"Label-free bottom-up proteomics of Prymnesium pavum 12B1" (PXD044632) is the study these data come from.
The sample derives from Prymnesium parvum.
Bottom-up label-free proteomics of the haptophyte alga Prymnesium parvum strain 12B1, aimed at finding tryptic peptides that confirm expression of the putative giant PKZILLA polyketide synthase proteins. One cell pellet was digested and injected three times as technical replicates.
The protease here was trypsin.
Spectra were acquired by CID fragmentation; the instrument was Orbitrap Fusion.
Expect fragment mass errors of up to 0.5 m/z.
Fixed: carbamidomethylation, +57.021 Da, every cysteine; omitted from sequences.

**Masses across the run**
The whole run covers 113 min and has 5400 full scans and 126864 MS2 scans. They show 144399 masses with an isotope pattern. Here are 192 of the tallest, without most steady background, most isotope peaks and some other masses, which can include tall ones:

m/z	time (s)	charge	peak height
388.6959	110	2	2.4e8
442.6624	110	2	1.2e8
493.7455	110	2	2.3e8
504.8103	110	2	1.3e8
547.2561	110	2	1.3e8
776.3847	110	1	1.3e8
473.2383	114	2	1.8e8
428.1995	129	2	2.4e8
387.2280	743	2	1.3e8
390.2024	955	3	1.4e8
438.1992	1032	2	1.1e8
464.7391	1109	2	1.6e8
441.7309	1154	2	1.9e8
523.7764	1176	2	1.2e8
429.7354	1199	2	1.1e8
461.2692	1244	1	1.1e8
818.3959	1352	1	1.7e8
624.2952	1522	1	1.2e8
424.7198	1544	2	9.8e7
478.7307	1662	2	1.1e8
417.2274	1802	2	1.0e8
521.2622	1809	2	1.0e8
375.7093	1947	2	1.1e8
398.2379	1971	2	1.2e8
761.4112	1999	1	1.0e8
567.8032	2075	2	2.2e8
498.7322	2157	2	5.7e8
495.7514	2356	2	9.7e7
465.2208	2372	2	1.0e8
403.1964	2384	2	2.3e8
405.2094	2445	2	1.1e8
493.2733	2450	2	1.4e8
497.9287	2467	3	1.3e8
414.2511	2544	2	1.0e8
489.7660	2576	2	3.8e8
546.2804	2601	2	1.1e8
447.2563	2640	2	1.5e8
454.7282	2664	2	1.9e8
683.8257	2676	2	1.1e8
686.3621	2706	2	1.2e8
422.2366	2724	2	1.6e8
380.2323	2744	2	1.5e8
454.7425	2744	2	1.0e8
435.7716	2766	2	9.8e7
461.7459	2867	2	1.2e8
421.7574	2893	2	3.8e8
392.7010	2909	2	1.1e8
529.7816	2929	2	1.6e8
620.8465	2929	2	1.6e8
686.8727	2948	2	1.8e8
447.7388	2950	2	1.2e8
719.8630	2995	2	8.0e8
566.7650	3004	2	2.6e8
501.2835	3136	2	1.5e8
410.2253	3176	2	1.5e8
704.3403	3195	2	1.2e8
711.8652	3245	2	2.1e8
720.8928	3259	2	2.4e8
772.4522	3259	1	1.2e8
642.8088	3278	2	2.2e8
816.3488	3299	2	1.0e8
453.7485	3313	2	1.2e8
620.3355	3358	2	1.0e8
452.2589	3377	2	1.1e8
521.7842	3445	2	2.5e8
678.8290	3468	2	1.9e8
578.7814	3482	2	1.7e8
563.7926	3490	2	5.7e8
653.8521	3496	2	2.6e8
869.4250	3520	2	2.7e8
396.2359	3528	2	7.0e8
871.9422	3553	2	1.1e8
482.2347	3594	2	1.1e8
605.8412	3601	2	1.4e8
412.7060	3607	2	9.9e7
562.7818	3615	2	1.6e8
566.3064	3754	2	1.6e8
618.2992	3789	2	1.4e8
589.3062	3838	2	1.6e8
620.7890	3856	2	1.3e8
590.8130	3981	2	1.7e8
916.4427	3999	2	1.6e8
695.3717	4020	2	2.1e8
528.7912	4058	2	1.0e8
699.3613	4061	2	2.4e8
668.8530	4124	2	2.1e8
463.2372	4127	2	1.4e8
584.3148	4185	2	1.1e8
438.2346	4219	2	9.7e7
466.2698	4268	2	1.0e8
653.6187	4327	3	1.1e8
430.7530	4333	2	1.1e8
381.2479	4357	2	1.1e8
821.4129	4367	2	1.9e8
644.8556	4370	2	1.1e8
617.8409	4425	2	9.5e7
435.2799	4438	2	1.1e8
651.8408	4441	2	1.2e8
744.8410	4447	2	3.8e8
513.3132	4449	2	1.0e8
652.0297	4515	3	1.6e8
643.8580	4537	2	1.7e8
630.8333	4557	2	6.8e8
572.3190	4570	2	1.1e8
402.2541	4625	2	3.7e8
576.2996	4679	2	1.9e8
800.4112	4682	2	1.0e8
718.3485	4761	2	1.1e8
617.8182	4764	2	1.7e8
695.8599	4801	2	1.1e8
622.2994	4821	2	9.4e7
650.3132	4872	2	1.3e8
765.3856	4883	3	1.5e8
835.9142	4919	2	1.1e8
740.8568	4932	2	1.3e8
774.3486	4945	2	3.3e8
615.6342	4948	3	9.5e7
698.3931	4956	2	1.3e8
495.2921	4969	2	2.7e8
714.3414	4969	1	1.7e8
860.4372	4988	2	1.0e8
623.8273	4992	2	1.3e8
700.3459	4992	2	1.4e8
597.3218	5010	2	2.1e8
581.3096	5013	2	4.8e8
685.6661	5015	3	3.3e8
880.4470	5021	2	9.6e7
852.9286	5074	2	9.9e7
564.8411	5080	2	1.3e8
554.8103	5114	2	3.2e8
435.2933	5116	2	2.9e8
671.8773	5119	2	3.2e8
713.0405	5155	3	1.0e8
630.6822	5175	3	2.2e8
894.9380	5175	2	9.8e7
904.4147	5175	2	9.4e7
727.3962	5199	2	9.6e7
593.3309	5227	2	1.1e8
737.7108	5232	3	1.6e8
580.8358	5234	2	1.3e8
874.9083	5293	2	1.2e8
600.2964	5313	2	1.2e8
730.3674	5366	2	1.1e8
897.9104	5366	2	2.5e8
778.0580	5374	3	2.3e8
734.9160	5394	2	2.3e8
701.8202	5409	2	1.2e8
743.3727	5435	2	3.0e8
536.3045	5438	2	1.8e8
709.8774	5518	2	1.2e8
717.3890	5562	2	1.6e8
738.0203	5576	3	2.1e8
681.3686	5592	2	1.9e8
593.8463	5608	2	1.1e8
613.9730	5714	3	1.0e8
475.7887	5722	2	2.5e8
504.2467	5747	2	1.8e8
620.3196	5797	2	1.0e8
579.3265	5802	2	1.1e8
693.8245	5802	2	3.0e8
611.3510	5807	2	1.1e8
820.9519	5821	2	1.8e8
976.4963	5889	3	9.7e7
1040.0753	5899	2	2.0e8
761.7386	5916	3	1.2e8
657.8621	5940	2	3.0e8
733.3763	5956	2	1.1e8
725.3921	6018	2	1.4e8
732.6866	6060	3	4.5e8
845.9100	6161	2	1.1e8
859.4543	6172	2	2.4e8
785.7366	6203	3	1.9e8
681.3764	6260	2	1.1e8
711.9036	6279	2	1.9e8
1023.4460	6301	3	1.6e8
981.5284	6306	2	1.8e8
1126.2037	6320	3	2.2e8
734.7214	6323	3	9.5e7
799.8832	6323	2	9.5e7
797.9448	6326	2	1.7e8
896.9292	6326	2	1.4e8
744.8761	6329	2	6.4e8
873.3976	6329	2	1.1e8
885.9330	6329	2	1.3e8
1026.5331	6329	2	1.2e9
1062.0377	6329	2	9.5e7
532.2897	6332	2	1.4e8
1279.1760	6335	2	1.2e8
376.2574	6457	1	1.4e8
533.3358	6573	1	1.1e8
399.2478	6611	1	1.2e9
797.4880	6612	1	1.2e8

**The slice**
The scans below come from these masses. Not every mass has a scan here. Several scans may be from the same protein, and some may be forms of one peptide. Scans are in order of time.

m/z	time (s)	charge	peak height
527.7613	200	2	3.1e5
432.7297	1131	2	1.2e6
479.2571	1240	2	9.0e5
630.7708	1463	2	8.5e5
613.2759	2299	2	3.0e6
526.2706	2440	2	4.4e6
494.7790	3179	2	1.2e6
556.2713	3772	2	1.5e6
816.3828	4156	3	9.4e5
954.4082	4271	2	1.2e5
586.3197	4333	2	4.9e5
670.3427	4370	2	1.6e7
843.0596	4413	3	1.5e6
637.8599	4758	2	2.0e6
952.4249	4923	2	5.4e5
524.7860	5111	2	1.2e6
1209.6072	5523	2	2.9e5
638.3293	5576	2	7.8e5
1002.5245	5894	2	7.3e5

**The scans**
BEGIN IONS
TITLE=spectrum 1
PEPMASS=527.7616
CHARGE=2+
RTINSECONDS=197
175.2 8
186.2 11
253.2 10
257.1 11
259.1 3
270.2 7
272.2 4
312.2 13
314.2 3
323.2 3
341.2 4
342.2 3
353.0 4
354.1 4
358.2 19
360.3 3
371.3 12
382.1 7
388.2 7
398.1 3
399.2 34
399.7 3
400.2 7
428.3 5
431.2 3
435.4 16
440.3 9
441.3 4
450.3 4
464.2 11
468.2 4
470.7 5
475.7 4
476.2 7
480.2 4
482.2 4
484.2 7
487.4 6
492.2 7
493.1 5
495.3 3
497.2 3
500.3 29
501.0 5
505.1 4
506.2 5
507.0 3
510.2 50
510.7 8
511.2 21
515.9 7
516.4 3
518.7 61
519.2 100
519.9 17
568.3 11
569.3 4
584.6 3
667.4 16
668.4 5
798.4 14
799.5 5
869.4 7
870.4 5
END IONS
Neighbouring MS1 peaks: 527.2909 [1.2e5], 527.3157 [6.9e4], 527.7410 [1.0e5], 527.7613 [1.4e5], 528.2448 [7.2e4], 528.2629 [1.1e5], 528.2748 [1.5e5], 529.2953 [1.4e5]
What it could be:
  NAAMVQQHR	very high
Source protein: Uncharacterized protein (AB1Y20_020754, A0AB34JY42)
Peak labels:
519.2: p-H2O++
435.4: y7++
667.4: y5
798.4: y6
312.2: y2
568.3: y4
186.2: b2
257.1: b3
440.3: y3
175.2: y1
388.2: b4
869.4: y7
487.4: b5
799.5: y6 isotope
668.4: y5 isotope
870.4: y7 isotope
569.3: y4 isotope
441.3: y3 isotope

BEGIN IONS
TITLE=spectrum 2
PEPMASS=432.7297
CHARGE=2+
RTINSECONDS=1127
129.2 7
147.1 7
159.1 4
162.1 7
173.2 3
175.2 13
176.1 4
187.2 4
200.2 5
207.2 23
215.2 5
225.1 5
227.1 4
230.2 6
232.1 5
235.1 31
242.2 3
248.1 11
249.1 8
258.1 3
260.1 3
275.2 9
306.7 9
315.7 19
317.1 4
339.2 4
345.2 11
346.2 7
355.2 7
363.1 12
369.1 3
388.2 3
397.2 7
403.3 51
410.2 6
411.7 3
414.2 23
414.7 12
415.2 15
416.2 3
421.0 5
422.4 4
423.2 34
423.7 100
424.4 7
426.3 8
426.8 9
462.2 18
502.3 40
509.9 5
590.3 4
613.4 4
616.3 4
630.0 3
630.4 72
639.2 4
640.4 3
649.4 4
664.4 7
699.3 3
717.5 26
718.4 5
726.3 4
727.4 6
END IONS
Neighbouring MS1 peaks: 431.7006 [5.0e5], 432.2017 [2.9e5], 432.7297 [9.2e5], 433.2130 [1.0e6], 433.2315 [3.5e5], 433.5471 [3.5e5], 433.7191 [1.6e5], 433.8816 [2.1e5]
What it could be:
  FSQVGAGAK	very high
Source protein: Uncharacterized protein (AB1Y20_020754, A0AB34JY42)
Peak labels:
423.7: p-H2O++
630.4: y7
403.3: y5
502.3: y6
235.1: b2
717.5: y8
207.2: a2
315.7: y7++
462.2: b4
363.1: b3
345.2: b3-H2O
275.2: y3
147.1: y1
200.2: y2-H2O
590.3: b6
258.1: y3-NH3

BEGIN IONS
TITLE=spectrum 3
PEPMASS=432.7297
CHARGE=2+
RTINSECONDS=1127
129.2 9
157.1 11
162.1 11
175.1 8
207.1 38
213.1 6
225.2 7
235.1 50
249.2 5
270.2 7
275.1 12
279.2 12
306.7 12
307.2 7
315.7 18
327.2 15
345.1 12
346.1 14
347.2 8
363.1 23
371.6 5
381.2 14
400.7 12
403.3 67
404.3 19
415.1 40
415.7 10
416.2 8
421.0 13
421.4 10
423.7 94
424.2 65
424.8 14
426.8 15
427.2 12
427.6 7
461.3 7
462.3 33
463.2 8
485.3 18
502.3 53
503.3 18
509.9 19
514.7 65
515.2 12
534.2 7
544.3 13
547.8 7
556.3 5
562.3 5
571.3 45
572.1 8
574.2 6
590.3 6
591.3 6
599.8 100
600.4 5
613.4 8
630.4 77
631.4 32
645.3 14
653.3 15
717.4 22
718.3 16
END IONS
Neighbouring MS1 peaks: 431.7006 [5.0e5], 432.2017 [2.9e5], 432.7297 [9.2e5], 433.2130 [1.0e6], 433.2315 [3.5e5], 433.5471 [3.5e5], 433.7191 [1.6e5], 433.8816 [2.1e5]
Same precursor as scan 2 and at about the same time. Shared peaks include scan 2's b4, b6, y3, y5, y6, y7, y7++ and y8.
What it could be:
  FSQVGAGAK	very high
Source protein: Uncharacterized protein (AB1Y20_020754, A0AB34JY42)
Peak labels:
423.7: p-H2O++
630.4: y7
403.3: y5
502.3: y6
235.1: b2
207.1: a2
462.3: b4
631.4: y7 isotope
363.1: b3
717.4: y8
404.3: y5 isotope
503.3: y6 isotope
315.7: y7++
485.3: y6-NH3
346.1: b3-NH3 or y4
275.1: y3
345.1: b3-H2O
129.2: y1-H2O
463.2: b4 isotope
613.4: y7-NH3
590.3: b6

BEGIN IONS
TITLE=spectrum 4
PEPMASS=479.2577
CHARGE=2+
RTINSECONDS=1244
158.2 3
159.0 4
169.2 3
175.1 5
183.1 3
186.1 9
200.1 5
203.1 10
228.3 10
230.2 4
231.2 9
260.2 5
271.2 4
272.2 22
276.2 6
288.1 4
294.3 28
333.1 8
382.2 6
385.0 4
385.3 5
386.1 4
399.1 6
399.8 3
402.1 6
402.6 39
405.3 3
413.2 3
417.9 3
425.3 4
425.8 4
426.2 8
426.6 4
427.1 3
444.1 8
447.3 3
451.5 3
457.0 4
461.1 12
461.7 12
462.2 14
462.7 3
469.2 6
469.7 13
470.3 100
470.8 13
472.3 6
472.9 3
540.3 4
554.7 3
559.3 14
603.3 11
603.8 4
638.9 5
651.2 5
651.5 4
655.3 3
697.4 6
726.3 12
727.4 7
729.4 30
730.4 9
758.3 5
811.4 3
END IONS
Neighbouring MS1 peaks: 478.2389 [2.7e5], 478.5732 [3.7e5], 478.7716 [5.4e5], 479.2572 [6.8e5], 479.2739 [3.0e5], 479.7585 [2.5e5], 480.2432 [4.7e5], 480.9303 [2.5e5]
What it could be:
  QAAQSSLPR	high
Source protein: Uncharacterized protein (AB1Y20_016704, A0AB34IEB5)
Peak labels:
470.3: p-H2O++
272.2: y2
559.3: y5
382.2: b4-NH3
472.3: y4
469.2: b5-NH3
399.1: b4
758.3: y7
200.1: b2
385.3: y3
175.1: y1
271.2: b3
158.2: y1-NH3
183.1: b2-NH3
811.4: y8-H2O

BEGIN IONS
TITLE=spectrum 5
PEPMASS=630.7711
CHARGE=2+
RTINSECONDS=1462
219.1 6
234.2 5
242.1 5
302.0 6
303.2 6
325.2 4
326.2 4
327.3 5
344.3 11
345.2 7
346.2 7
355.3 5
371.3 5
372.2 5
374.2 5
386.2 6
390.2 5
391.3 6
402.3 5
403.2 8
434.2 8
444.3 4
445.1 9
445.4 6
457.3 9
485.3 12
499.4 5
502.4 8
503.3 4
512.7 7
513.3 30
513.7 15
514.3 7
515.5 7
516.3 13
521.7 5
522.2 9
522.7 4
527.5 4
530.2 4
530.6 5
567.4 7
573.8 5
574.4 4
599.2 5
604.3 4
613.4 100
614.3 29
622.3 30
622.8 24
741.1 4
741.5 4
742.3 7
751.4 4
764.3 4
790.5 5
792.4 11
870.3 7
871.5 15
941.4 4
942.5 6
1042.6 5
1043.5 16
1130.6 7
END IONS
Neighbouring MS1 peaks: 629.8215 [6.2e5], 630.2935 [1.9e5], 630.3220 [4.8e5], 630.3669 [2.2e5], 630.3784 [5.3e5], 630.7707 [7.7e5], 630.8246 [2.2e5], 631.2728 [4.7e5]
What it could be:
  MSTAEQDTYSK	very high
Source protein: Uncharacterized protein (AB1Y20_020754, A0AB34JY42)
Peak labels:
613.4: y5
614.3: y5 isotope
522.2: y9++
870.3: y7
219.1: b2
302.0: b3-H2O
391.3: b4
234.2: y2
1042.6: y9
941.4: y8

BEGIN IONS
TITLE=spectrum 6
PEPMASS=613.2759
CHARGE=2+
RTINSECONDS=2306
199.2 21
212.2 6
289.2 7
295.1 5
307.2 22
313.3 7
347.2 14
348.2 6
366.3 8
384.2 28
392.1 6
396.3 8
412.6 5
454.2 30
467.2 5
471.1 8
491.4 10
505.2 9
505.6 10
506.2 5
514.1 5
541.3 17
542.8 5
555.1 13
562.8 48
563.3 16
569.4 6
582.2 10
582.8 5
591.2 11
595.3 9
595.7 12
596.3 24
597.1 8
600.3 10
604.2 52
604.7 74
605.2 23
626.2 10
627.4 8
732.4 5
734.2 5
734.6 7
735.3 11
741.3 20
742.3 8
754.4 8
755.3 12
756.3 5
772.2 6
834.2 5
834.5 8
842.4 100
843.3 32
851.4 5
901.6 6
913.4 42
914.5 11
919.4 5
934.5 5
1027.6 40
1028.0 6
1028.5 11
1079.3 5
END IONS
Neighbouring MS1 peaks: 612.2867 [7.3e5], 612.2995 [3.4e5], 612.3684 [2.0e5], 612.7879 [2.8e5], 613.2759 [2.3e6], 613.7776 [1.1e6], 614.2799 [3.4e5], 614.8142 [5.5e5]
What it could be:
  TPNASEATFCK	moderate
  TPNATEASFCK	very low
Source protein: Uncharacterized protein (AB1Y20_020754, A0AB34JY42), if the peptide is right
Peak labels for the first candidate:
842.4: y7
604.7: p-H2O++
562.8: y10++
913.4: y8
1027.6: y9
843.3: y7 isotope
454.2: y3
384.2: b4
307.2: y2
199.2: b2
555.1: y4
755.3: y6
914.5: y8 isotope
582.2: b6-H2O
626.2: y5
600.3: b6
754.4: b8-H2O
366.3: b4-H2O
471.1: b5
313.3: b3
289.2: y2-H2O
901.6: b9-H2O
772.2: b8
919.4: b9
295.1: b3-H2O
756.3: y6 isotope

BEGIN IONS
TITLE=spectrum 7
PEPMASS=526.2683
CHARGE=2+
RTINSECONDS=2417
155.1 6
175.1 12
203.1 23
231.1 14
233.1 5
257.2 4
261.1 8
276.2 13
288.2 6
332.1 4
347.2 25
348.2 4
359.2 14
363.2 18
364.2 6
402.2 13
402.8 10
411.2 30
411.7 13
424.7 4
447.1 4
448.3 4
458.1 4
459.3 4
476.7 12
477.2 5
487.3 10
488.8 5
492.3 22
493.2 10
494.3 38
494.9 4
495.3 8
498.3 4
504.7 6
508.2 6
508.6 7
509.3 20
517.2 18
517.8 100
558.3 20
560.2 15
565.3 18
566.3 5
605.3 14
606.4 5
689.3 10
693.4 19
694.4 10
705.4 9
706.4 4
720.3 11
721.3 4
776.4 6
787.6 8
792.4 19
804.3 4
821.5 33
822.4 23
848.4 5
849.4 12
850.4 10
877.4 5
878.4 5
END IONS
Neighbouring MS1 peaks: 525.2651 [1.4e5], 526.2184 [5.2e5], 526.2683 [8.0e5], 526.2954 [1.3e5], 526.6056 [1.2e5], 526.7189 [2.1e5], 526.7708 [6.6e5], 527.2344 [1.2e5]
What it could be:
  VMQQAFATR	very high
Source protein: Uncharacterized protein (AB1Y20_020754, A0AB34JY42)
Peak labels:
494.3: y4
821.5: y7
411.2: y7++
347.2: y3
203.1: a2
558.3: b5
693.4: y6
517.2: p-H2O++
565.3: y5
231.1: b2
359.2: b3
276.2: y2
476.7: y8++
849.4: a8
175.1: y1
487.3: b4
694.4: y6 isotope
705.4: b6
776.4: b7
566.3: y5 isotope
877.4: b8
706.4: b6 isotope

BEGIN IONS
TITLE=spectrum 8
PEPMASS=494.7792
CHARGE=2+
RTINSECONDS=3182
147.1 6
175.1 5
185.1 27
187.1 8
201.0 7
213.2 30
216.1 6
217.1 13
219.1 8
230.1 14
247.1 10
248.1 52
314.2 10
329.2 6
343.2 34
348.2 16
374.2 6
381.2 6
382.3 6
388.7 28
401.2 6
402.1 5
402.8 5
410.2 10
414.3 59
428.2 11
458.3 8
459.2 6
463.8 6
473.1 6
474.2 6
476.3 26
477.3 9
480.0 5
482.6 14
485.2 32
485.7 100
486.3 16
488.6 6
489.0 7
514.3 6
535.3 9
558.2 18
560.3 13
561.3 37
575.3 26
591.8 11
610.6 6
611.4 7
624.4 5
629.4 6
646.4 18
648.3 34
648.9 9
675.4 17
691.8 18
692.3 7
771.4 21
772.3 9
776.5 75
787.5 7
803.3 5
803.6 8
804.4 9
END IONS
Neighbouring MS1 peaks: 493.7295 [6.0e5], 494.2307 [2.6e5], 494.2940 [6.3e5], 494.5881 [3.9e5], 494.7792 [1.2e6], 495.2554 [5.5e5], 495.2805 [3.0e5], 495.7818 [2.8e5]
What it could be:
  LVTNFAPAR	very high
Source protein: Piwi domain-containing protein (AB1Y20_010261, A0AB34K8Z3)
Peak labels:
485.7: p-H2O++
776.5: y7
414.3: y4
561.3: y5
343.2: y3
213.2: b2
388.7: y7++
185.1: a2
575.3: b5
558.2: b5-NH3
646.4: b6
675.4: y6
428.2: b4
314.2: b3
410.2: b4-H2O
629.4: b6-NH3
175.1: y1

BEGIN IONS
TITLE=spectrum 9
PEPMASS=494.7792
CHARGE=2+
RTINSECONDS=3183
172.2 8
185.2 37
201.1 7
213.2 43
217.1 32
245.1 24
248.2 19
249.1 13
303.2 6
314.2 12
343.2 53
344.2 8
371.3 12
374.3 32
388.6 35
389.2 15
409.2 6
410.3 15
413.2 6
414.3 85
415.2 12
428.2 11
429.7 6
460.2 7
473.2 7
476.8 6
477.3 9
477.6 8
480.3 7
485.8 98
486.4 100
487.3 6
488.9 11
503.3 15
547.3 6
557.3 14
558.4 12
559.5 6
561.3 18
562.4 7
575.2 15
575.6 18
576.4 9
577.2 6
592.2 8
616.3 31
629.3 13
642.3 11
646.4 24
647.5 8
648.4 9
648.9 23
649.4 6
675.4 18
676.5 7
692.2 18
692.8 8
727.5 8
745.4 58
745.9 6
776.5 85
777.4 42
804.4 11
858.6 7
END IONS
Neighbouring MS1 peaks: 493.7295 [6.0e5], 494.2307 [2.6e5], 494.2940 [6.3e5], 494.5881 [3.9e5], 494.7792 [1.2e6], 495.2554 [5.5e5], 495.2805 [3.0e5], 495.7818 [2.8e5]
The same precursor as scan 8 and at about the same time. The peaks in common include that scan's b4, b6, y3, y4, y5, y6, y7 and y7++.
What it could be:
  LVTNFAPAR	very high
Source protein: Piwi domain-containing protein (AB1Y20_010261, A0AB34K8Z3)
Peak labels:
485.8: p-H2O++
776.5: y7
414.3: y4
343.2: y3
213.2: b2
777.4: y7 isotope
185.2: a2
388.6: y7++
646.4: b6
675.4: y6
561.3: y5
410.3: b4-H2O
557.3: b5-H2O
629.3: b6-NH3
415.2: y4 isotope
314.2: b3
428.2: b4
647.5: b6 isotope
562.4: y5 isotope
858.6: y8-NH3
676.5: y6 isotope
547.3: a5

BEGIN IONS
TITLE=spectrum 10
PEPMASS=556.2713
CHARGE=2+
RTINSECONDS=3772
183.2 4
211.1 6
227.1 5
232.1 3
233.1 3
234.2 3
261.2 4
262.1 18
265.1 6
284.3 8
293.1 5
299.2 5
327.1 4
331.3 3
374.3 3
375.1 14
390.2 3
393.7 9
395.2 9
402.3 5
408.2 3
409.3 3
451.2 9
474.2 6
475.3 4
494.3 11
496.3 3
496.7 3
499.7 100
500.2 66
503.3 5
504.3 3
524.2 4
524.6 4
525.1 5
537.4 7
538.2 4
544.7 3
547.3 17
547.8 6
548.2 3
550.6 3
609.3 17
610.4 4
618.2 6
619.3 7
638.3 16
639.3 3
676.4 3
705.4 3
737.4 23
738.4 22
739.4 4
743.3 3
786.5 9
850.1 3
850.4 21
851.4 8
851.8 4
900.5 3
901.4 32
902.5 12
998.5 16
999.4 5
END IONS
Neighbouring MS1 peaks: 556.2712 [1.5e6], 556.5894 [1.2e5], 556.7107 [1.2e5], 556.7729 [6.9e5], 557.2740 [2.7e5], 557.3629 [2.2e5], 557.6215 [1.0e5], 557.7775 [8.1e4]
What it could be:
  IPYEDVYGR	very high
Source protein: Uncharacterized protein (AB1Y20_020754, A0AB34JY42)
Peak labels:
499.7: y8++
901.4: y7
738.4: y6
609.3: y5
547.3: p-H2O++
998.5: y8
902.5: y7 isotope
494.3: y4
395.2: y3
451.2: y7++
211.1: b2
999.4: y8 isotope
503.3: b4
183.2: a2
610.4: y5 isotope
739.4: y6 isotope
232.1: y2
374.3: b3

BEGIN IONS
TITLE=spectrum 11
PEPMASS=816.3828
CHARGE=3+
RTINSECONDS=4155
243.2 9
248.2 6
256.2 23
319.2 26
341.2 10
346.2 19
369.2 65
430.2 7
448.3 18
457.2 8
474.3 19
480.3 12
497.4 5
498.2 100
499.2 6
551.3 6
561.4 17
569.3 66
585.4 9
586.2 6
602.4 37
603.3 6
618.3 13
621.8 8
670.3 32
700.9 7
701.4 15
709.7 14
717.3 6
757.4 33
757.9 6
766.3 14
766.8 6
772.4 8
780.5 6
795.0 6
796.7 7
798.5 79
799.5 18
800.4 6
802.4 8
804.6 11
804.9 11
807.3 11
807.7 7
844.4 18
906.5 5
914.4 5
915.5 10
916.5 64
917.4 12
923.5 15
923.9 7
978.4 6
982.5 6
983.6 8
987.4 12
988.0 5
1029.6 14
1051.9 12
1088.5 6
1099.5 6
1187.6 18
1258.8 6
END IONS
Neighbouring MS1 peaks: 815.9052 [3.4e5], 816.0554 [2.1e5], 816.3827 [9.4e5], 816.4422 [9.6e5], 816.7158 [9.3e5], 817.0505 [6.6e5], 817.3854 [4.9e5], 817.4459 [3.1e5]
What it could be:
  SGDKDDPEPFTAGTITNVQQGGGR	high
Source protein: Uncharacterized protein (AB1Y20_020754, A0AB34JY42)
Peak labels:
916.5: y9
602.4: y6
757.4: b15-H2O++
474.3: y5
346.2: y4
1187.6: y12
844.4: b8
923.5: b18++ or b9-H2O
701.4: y7
766.3: b15++
1029.6: y10
709.7: b14++
618.3: b6
1051.9: b20++
987.4: b19++
917.4: y9 isotope
915.5: y18++
585.4: y12-H2O++ or y6-NH3
457.2: y5-NH3
802.4: y16++
700.9: b14-H2O++
1088.5: b10
1258.8: y13
1099.5: b22-H2O++
603.3: y6 isotope
978.4: b19-H2O++
906.5: y18-H2O++

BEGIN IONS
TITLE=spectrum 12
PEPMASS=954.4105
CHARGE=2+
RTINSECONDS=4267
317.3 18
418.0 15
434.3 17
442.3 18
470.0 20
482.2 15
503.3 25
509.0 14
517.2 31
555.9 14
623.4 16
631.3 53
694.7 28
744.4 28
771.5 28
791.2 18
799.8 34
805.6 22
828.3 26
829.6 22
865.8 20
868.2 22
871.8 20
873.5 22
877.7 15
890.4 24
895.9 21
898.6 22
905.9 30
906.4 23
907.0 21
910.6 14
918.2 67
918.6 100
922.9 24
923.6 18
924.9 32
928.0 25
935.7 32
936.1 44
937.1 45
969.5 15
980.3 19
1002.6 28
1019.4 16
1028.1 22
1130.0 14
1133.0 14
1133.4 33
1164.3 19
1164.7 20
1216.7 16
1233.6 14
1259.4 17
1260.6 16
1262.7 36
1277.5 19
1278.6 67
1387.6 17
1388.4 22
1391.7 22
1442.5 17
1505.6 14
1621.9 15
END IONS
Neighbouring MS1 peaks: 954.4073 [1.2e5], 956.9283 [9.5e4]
What it could be:
  TGEGGDEEMEELGAVQEK	high
Source protein: V-SNARE coiled-coil homology domain-containing protein (AB1Y20_006911, A0AB34J1Z5)
Peak labels:
631.3: y6
1262.7: y11
1133.4: y10
517.2: b6
1002.6: y9
744.4: y7
503.3: y4
906.4: b9
1391.7: y12
873.5: y8
1164.3: b11
1277.5: b12
317.3: a4
1387.6: b14-H2O
1259.4: b12-H2O
1260.6: b12-H2O isotope

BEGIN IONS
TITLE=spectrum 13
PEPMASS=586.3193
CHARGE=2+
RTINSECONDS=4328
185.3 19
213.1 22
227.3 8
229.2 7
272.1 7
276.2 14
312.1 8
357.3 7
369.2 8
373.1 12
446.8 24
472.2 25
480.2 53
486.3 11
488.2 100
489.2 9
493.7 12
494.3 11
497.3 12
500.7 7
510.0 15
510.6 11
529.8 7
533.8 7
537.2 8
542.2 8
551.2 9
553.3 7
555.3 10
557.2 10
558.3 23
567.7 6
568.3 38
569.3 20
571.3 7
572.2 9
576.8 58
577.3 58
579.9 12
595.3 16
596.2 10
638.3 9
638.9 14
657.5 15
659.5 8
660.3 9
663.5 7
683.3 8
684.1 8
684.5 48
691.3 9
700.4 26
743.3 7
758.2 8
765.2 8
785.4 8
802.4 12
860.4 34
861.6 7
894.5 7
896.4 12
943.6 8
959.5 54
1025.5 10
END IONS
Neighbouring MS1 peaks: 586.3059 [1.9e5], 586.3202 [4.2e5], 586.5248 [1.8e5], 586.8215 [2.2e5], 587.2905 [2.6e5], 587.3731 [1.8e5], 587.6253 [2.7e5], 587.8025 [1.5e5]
What it could be:
  IVVCIVPDEK	very high
Source protein: Piwi domain-containing protein (AB1Y20_010261, A0AB34K8Z3)
Peak labels:
488.2: y4
577.3: p-H2O++
959.5: y8
480.2: y8++
684.5: b6
860.4: y7
700.4: y6
472.2: b4
213.1: b2
185.3: a2
276.2: y2
896.4: b8
373.1: y3-H2O
1025.5: b9
489.2: y4 isotope
312.1: b3
683.3: y6-NH3
861.6: y7 isotope
529.8: y9++

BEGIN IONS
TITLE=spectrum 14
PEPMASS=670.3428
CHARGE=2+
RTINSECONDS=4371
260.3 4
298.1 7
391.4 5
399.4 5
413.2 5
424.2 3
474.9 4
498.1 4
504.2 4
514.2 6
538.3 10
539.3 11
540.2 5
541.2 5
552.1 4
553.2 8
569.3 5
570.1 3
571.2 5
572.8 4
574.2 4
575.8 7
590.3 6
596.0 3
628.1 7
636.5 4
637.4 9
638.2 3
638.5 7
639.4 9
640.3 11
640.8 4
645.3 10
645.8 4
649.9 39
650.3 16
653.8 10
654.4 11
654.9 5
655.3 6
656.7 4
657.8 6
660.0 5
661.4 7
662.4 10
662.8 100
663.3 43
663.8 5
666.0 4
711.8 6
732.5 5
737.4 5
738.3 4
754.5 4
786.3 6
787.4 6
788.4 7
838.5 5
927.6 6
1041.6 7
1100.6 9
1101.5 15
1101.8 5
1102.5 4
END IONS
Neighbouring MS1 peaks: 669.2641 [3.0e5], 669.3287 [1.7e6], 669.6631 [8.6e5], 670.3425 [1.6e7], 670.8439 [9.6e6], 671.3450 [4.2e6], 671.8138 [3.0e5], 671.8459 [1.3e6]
What it could be: unassigned

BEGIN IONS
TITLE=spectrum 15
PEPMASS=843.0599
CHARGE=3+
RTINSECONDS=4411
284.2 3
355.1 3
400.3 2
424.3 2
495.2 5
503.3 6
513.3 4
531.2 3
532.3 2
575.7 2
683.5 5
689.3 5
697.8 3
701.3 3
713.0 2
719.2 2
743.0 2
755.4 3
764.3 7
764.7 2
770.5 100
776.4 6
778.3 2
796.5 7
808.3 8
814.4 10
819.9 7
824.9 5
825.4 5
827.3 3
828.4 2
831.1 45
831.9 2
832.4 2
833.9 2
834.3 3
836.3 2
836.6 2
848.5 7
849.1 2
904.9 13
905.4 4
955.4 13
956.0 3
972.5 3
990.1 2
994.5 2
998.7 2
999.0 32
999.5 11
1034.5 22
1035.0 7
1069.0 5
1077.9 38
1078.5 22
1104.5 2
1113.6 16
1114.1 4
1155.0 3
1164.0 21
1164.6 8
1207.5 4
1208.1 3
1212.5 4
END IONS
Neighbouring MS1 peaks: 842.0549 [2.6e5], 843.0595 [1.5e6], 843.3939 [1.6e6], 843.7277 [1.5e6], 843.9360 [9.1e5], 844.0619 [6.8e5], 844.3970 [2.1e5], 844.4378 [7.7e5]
What it could be:
  LSTASASTIGEDEDRGTFADDQLK	very high
Source protein: Uncharacterized protein (AB1Y20_020754, A0AB34JY42)
Peak labels:
770.5: y22-H2O+++
1077.9: y20++
999.0: y18++
1034.5: y19++
1164.0: y22++
1113.6: y21++
955.4: y17++ or b19++
904.9: y16++
814.4: b9-H2O
819.9: y14++
848.5: y15++
503.3: y4
1207.5: y23++
513.3: b6-H2O
531.2: b6
755.4: y13++
701.3: b8-H2O
284.2: b3-H2O
697.8: y12++
832.4: b9
836.3: y7
994.5: y9

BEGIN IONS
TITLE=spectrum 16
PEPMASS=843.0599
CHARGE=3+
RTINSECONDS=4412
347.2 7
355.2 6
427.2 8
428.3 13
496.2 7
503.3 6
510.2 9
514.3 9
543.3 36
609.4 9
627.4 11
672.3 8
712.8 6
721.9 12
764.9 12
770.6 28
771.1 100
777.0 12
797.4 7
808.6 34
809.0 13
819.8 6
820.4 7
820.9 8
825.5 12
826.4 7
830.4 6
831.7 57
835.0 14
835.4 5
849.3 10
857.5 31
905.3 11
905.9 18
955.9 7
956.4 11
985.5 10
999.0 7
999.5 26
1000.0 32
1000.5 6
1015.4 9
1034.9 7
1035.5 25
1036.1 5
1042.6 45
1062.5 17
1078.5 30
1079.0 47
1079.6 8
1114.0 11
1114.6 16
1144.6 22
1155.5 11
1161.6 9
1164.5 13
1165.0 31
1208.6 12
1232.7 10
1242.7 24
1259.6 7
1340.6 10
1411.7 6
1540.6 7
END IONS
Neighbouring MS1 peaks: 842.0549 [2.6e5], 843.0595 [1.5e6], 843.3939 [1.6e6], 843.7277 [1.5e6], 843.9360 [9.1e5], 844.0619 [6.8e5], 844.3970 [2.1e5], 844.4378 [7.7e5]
Same precursor as scan 15 and at about the same time. The peaks in common include that scan's y4, y14++, y16++, y18++, y19++, y21++ and y22++.
What it could be:
  LSTASASTIGEDEDRGTFADDQLK	high
Source protein: Uncharacterized protein (AB1Y20_020754, A0AB34JY42)
Peak labels:
1164.5: y22++
905.3: y16++
1114.0: y21++
672.3: y6-NH3
820.4: y14++
999.0: y18++
1034.9: y19++
355.2: b4-H2O
503.3: y4

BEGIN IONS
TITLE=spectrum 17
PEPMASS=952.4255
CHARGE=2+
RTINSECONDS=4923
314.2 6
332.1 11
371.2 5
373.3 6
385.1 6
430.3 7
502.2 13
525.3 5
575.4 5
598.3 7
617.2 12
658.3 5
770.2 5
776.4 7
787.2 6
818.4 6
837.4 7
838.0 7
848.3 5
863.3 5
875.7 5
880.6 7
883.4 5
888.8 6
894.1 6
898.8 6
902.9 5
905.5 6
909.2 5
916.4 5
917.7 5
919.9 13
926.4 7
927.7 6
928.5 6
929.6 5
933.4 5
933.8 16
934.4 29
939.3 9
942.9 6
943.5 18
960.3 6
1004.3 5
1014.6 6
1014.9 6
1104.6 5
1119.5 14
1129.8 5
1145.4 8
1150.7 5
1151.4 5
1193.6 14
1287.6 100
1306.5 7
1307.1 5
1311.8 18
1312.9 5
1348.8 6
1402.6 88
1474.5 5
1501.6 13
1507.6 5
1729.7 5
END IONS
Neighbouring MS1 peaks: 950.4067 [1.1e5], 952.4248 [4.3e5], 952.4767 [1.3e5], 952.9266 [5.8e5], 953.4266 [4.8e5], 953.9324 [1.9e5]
What it could be:
  EAMAVDPADADECVALAR	very high
Source protein: hydroxyacylglutathione hydrolase (AB1Y20_017630, A0AB34JPI7)
Peak labels:
1287.6: y12
1402.6: y13
943.5: p-H2O++
1119.5: y10
502.2: b5
1501.6: y14
617.2: b6
332.1: b3
430.3: y4
818.4: y7
385.1: b4-H2O
314.2: b3-H2O
1474.5: b14
916.4: y8-NH3
933.4: y8
1729.7: b17

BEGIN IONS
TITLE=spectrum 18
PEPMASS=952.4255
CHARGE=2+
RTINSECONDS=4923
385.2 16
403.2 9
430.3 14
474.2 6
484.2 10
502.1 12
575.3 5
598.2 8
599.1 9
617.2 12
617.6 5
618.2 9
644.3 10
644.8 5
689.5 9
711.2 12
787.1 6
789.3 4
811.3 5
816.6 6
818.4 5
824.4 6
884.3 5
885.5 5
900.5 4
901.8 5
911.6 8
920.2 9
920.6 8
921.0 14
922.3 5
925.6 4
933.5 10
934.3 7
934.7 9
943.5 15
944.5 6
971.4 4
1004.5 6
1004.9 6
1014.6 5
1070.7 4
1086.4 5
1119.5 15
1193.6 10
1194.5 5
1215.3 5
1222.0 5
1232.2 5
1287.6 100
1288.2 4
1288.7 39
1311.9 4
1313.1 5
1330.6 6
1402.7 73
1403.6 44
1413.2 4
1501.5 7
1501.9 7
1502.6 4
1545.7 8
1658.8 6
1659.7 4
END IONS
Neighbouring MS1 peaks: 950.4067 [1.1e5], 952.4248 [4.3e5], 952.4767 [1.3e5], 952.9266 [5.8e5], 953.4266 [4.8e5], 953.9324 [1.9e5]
The same precursor as scan 17 and at about the same time. The peaks in common include scan 17's b6, y4, y7, y8, y10, y12, y13 and y14.
What it could be:
  EAMAVDPADADECVALAR	very high
Source protein: hydroxyacylglutathione hydrolase (AB1Y20_017630, A0AB34JPI7)
Peak labels:
1287.6: y12
1402.7: y13
1403.6: y13 isotope
385.2: b4-H2O
943.5: p-H2O++
1119.5: y10
430.3: y4
502.1: b5
617.2: b6
933.5: y8
644.3: y12++
484.2: b5-H2O
403.2: b4
599.1: b6-H2O
689.5: y6
1545.7: b15
934.3: y8 isotope
1501.9: y14
1004.5: y9
474.2: a5
787.1: y15++
1658.8: b16
1086.4: b11
818.4: y7
971.4: b10
900.5: b9
1659.7: b16 isotope

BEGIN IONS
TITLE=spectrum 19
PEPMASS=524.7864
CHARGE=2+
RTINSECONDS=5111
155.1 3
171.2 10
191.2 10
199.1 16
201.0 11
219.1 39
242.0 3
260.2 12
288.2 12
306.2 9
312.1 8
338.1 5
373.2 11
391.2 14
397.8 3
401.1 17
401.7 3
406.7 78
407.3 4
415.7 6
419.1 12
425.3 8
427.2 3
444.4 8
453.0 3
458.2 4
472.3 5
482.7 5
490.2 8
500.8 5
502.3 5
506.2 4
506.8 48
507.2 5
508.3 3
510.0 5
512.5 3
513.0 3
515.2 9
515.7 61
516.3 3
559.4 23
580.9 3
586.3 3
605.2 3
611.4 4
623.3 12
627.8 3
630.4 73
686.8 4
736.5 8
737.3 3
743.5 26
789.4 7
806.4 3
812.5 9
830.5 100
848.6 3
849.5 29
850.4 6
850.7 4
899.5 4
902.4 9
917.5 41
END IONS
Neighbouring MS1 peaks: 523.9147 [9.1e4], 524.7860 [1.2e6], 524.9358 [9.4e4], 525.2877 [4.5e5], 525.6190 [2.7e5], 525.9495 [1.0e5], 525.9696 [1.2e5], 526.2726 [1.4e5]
What it could be:
  MSSLADAILK	very high
Source protein: Uncharacterized protein (AB1Y20_020754, A0AB34JY42)
Peak labels:
830.5: y8
630.4: y6
515.7: p-H2O++
917.5: y9
219.1: b2
743.5: y7
559.4: y5
401.1: b4-H2O
391.2: a4
288.2: b3-H2O
419.1: b4
260.2: y2
373.2: y3
201.0: b2-H2O
191.2: a2
812.5: y8-H2O
306.2: b3
902.4: b9
444.4: y4
490.2: b5
789.4: b8
472.3: b5-H2O
899.5: y9-H2O
605.2: b6
427.2: y4-NH3

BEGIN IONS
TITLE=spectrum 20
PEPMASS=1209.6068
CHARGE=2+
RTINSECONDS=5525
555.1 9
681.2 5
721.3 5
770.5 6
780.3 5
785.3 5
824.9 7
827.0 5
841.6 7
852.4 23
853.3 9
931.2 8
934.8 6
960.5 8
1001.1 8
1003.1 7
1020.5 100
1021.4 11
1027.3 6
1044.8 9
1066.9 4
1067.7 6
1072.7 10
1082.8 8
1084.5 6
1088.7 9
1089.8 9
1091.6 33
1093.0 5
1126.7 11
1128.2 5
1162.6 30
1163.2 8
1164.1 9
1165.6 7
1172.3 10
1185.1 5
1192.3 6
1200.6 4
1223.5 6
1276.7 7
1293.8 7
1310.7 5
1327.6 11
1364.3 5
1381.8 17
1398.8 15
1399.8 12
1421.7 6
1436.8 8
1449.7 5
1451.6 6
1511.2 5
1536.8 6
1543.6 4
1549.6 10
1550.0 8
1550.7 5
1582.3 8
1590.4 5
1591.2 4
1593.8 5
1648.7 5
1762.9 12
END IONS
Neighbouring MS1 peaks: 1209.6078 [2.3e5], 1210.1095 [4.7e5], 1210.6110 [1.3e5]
What it could be:
  QLLSTLNVNCIAAPSSSESAEVK	high
Source protein: Uncharacterized protein (AB1Y20_020754, A0AB34JY42)
Peak labels:
1020.5: y10
1091.6: y11
1162.6: y12
852.4: b8-NH3
1381.8: b13-NH3
1398.8: b13
1399.8: b13 isotope
1762.9: y17
1021.4: y10 isotope
1327.6: b12
1126.7: b10-NH3
1549.6: y15
853.3: b8-NH3 isotope
824.9: y16++
841.6: a8
770.5: b7
1310.7: b12-NH3
1648.7: y16
1200.6: p-H2O++

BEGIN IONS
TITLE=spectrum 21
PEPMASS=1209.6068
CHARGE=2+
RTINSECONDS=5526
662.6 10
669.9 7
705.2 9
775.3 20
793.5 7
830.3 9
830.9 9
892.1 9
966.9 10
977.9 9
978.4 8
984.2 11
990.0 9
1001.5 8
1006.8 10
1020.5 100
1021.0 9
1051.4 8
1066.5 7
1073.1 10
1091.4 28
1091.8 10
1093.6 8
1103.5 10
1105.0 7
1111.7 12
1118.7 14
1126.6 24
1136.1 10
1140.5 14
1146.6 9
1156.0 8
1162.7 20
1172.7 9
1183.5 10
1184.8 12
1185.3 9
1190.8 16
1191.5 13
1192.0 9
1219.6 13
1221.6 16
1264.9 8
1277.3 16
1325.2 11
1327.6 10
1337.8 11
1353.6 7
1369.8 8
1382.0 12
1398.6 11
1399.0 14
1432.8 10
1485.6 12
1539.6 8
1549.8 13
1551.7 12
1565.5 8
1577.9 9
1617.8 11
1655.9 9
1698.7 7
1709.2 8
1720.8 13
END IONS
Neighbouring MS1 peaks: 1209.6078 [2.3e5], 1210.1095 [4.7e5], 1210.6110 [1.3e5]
The same precursor as scan 20 and at about the same time. Recurring here: scan 20's b12, b13, y10, y11, y12 and y15.
What it could be:
  QLLSTLNVNCIAAPSSSESAEVK	low
Source protein: Uncharacterized protein (AB1Y20_020754, A0AB34JY42), if the peptide is right
Peak labels:
1020.5: y10
1091.4: y11
1126.6: b10-NH3
775.3: y15++
1162.7: y12
1549.8: y15
1398.6: b13
1327.6: b12

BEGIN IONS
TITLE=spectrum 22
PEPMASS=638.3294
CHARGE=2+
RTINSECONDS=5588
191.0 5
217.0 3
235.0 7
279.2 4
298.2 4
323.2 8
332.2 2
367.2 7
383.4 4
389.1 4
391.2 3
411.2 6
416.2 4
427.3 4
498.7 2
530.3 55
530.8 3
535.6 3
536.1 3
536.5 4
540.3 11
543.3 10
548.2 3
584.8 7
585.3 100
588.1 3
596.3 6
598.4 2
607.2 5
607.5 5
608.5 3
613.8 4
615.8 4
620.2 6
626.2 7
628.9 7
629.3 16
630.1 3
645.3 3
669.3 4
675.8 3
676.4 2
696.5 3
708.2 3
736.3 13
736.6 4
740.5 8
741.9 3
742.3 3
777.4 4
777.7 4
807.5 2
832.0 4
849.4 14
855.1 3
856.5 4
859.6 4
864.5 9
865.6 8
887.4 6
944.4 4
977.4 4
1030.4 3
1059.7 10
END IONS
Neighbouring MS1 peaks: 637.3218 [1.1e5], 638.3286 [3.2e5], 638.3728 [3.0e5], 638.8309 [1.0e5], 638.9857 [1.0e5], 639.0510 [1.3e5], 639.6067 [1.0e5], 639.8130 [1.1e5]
What it could be:
  TDPLLEAFGNAK	very high
Source protein: Uncharacterized protein (AB1Y20_020754, A0AB34JY42)
Peak labels:
530.3: y10++
629.3: p-H2O++
849.4: y8
736.3: y7
540.3: b5
1059.7: y10
740.5: b7
887.4: b8
607.2: y6
389.1: y4
427.3: b4
669.3: b6
217.0: b2
332.2: y3

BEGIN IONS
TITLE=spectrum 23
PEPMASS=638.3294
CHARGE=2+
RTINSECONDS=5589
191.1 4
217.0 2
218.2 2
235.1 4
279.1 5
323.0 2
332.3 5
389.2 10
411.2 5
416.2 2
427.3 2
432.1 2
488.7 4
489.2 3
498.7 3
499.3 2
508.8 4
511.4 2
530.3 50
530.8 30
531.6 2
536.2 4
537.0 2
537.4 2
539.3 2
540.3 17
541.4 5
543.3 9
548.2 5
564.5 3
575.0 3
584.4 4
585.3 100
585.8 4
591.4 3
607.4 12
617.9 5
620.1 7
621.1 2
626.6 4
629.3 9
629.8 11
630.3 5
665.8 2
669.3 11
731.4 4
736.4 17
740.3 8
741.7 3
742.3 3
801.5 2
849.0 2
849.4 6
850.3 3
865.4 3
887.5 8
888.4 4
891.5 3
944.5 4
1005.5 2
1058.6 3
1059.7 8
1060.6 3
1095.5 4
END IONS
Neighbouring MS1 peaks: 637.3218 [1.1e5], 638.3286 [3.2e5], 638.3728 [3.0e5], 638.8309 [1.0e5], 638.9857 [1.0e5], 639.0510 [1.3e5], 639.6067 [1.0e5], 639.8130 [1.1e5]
Same precursor as scan 22 and at about the same time. Recurring here: that scan's b8, y3, y4, y6, y7, y8, y10 and y10++.
What it could be:
  TDPLLEAFGNAK	very high
Source protein: Uncharacterized protein (AB1Y20_020754, A0AB34JY42)
Peak labels:
530.3: y10++
736.4: y7
540.3: b5
607.4: y6
669.3: b6
389.2: y4
629.3: p-H2O++
1059.7: y10
887.5: b8
740.3: b7
849.4: y8
541.4: b5 isotope
332.3: y3
536.2: y5
888.4: b8 isotope
850.3: y8 isotope
1060.6: y10 isotope
1058.6: b10
427.3: b4
217.0: b2
218.2: y2

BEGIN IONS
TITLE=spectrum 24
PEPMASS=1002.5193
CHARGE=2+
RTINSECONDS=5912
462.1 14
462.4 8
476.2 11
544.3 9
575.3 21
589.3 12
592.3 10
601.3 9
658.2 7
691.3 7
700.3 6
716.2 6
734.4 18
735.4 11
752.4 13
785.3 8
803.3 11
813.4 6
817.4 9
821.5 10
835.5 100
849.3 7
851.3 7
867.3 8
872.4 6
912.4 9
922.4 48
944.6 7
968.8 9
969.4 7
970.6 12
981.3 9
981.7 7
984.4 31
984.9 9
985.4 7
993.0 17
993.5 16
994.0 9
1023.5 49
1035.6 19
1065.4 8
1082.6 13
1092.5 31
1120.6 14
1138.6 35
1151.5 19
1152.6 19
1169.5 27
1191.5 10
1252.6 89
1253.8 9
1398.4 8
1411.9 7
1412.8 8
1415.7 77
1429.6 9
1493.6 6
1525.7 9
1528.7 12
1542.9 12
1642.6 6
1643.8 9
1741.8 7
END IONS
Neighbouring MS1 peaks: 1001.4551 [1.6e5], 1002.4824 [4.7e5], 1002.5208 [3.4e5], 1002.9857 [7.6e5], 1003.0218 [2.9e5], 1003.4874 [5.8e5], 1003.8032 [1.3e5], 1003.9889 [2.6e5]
What it could be:
  LLGSTLEVVGGDASIQGMTR	high
Source protein: hydroxyacylglutathione hydrolase (AB1Y20_017630, A0AB34JPI7)
Peak labels:
1092.5: y11
575.3: y5-NH3
1035.6: y10
993.5: p-H2O++
592.3: y5
1191.5: y12
912.4: b9
817.4: y16++
1412.8: b15
969.4: b10
813.4: b8

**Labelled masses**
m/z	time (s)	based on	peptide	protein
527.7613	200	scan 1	NAAMVQQHR	Uncharacterized protein (A0AB34JY42)
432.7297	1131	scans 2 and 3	FSQVGAGAK	Uncharacterized protein (A0AB34JY42)
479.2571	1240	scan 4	QAAQSSLPR	Uncharacterized protein (A0AB34IEB5)
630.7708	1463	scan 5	MSTAEQDTYSK	Uncharacterized protein (A0AB34JY42)
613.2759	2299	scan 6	TPNASEATFCK (uncertain)	Uncharacterized protein (A0AB34JY42), if the peptide is right
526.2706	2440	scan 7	VMQQAFATR	Uncharacterized protein (A0AB34JY42)
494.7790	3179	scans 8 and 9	LVTNFAPAR	Piwi domain-containing protein (A0AB34K8Z3)
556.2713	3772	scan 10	IPYEDVYGR	Uncharacterized protein (A0AB34JY42)
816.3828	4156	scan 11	SGDKDDPEPFTAGTITNVQQGGGR	Uncharacterized protein (A0AB34JY42)
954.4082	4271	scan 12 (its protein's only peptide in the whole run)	TGEGGDEEMEELGAVQEK	V-SNARE coiled-coil homology domain-containing protein (A0AB34J1Z5) (rests on one peptide)
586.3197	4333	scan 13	IVVCIVPDEK	Piwi domain-containing protein (A0AB34K8Z3)
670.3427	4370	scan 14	unknown	-
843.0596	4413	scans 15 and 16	LSTASASTIGEDEDRGTFADDQLK	Uncharacterized protein (A0AB34JY42)
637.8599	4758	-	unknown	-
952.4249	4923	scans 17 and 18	EAMAVDPADADECVALAR	hydroxyacylglutathione hydrolase (A0AB34JPI7)
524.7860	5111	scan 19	MSSLADAILK	Uncharacterized protein (A0AB34JY42)
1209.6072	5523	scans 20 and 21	QLLSTLNVNCIAAPSSSESAEVK	Uncharacterized protein (A0AB34JY42)
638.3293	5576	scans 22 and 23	TDPLLEAFGNAK	Uncharacterized protein (A0AB34JY42)
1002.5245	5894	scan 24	LLGSTLEVVGGDASIQGMTR	hydroxyacylglutathione hydrolase (A0AB34JPI7)

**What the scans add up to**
- Scans 1, 2, 3, 5, 7, 10, 11, 15, 16, 19, 20, 22 and 23: 10 peptides of Uncharacterized protein (AB1Y20_020754, A0AB34JY42). These scans cover residues 13-36, 193-214, 699-716, 818-826, 971-979, 981-991, 1441-1463 and 1654-1677 of its 1771 residues. Scans 6 and 21 may belong here too.
- Scans 8, 9 and 13: 2 peptides of Piwi domain-containing protein (AB1Y20_010261, A0AB34K8Z3). These scans cover residues 120-128 and 633-642 of its 970 residues.
- Scans 17, 18 and 24: 2 peptides of hydroxyacylglutathione hydrolase (AB1Y20_017630, A0AB34JPI7). These scans cover residues 24-41 and 69-88 of its 271 residues.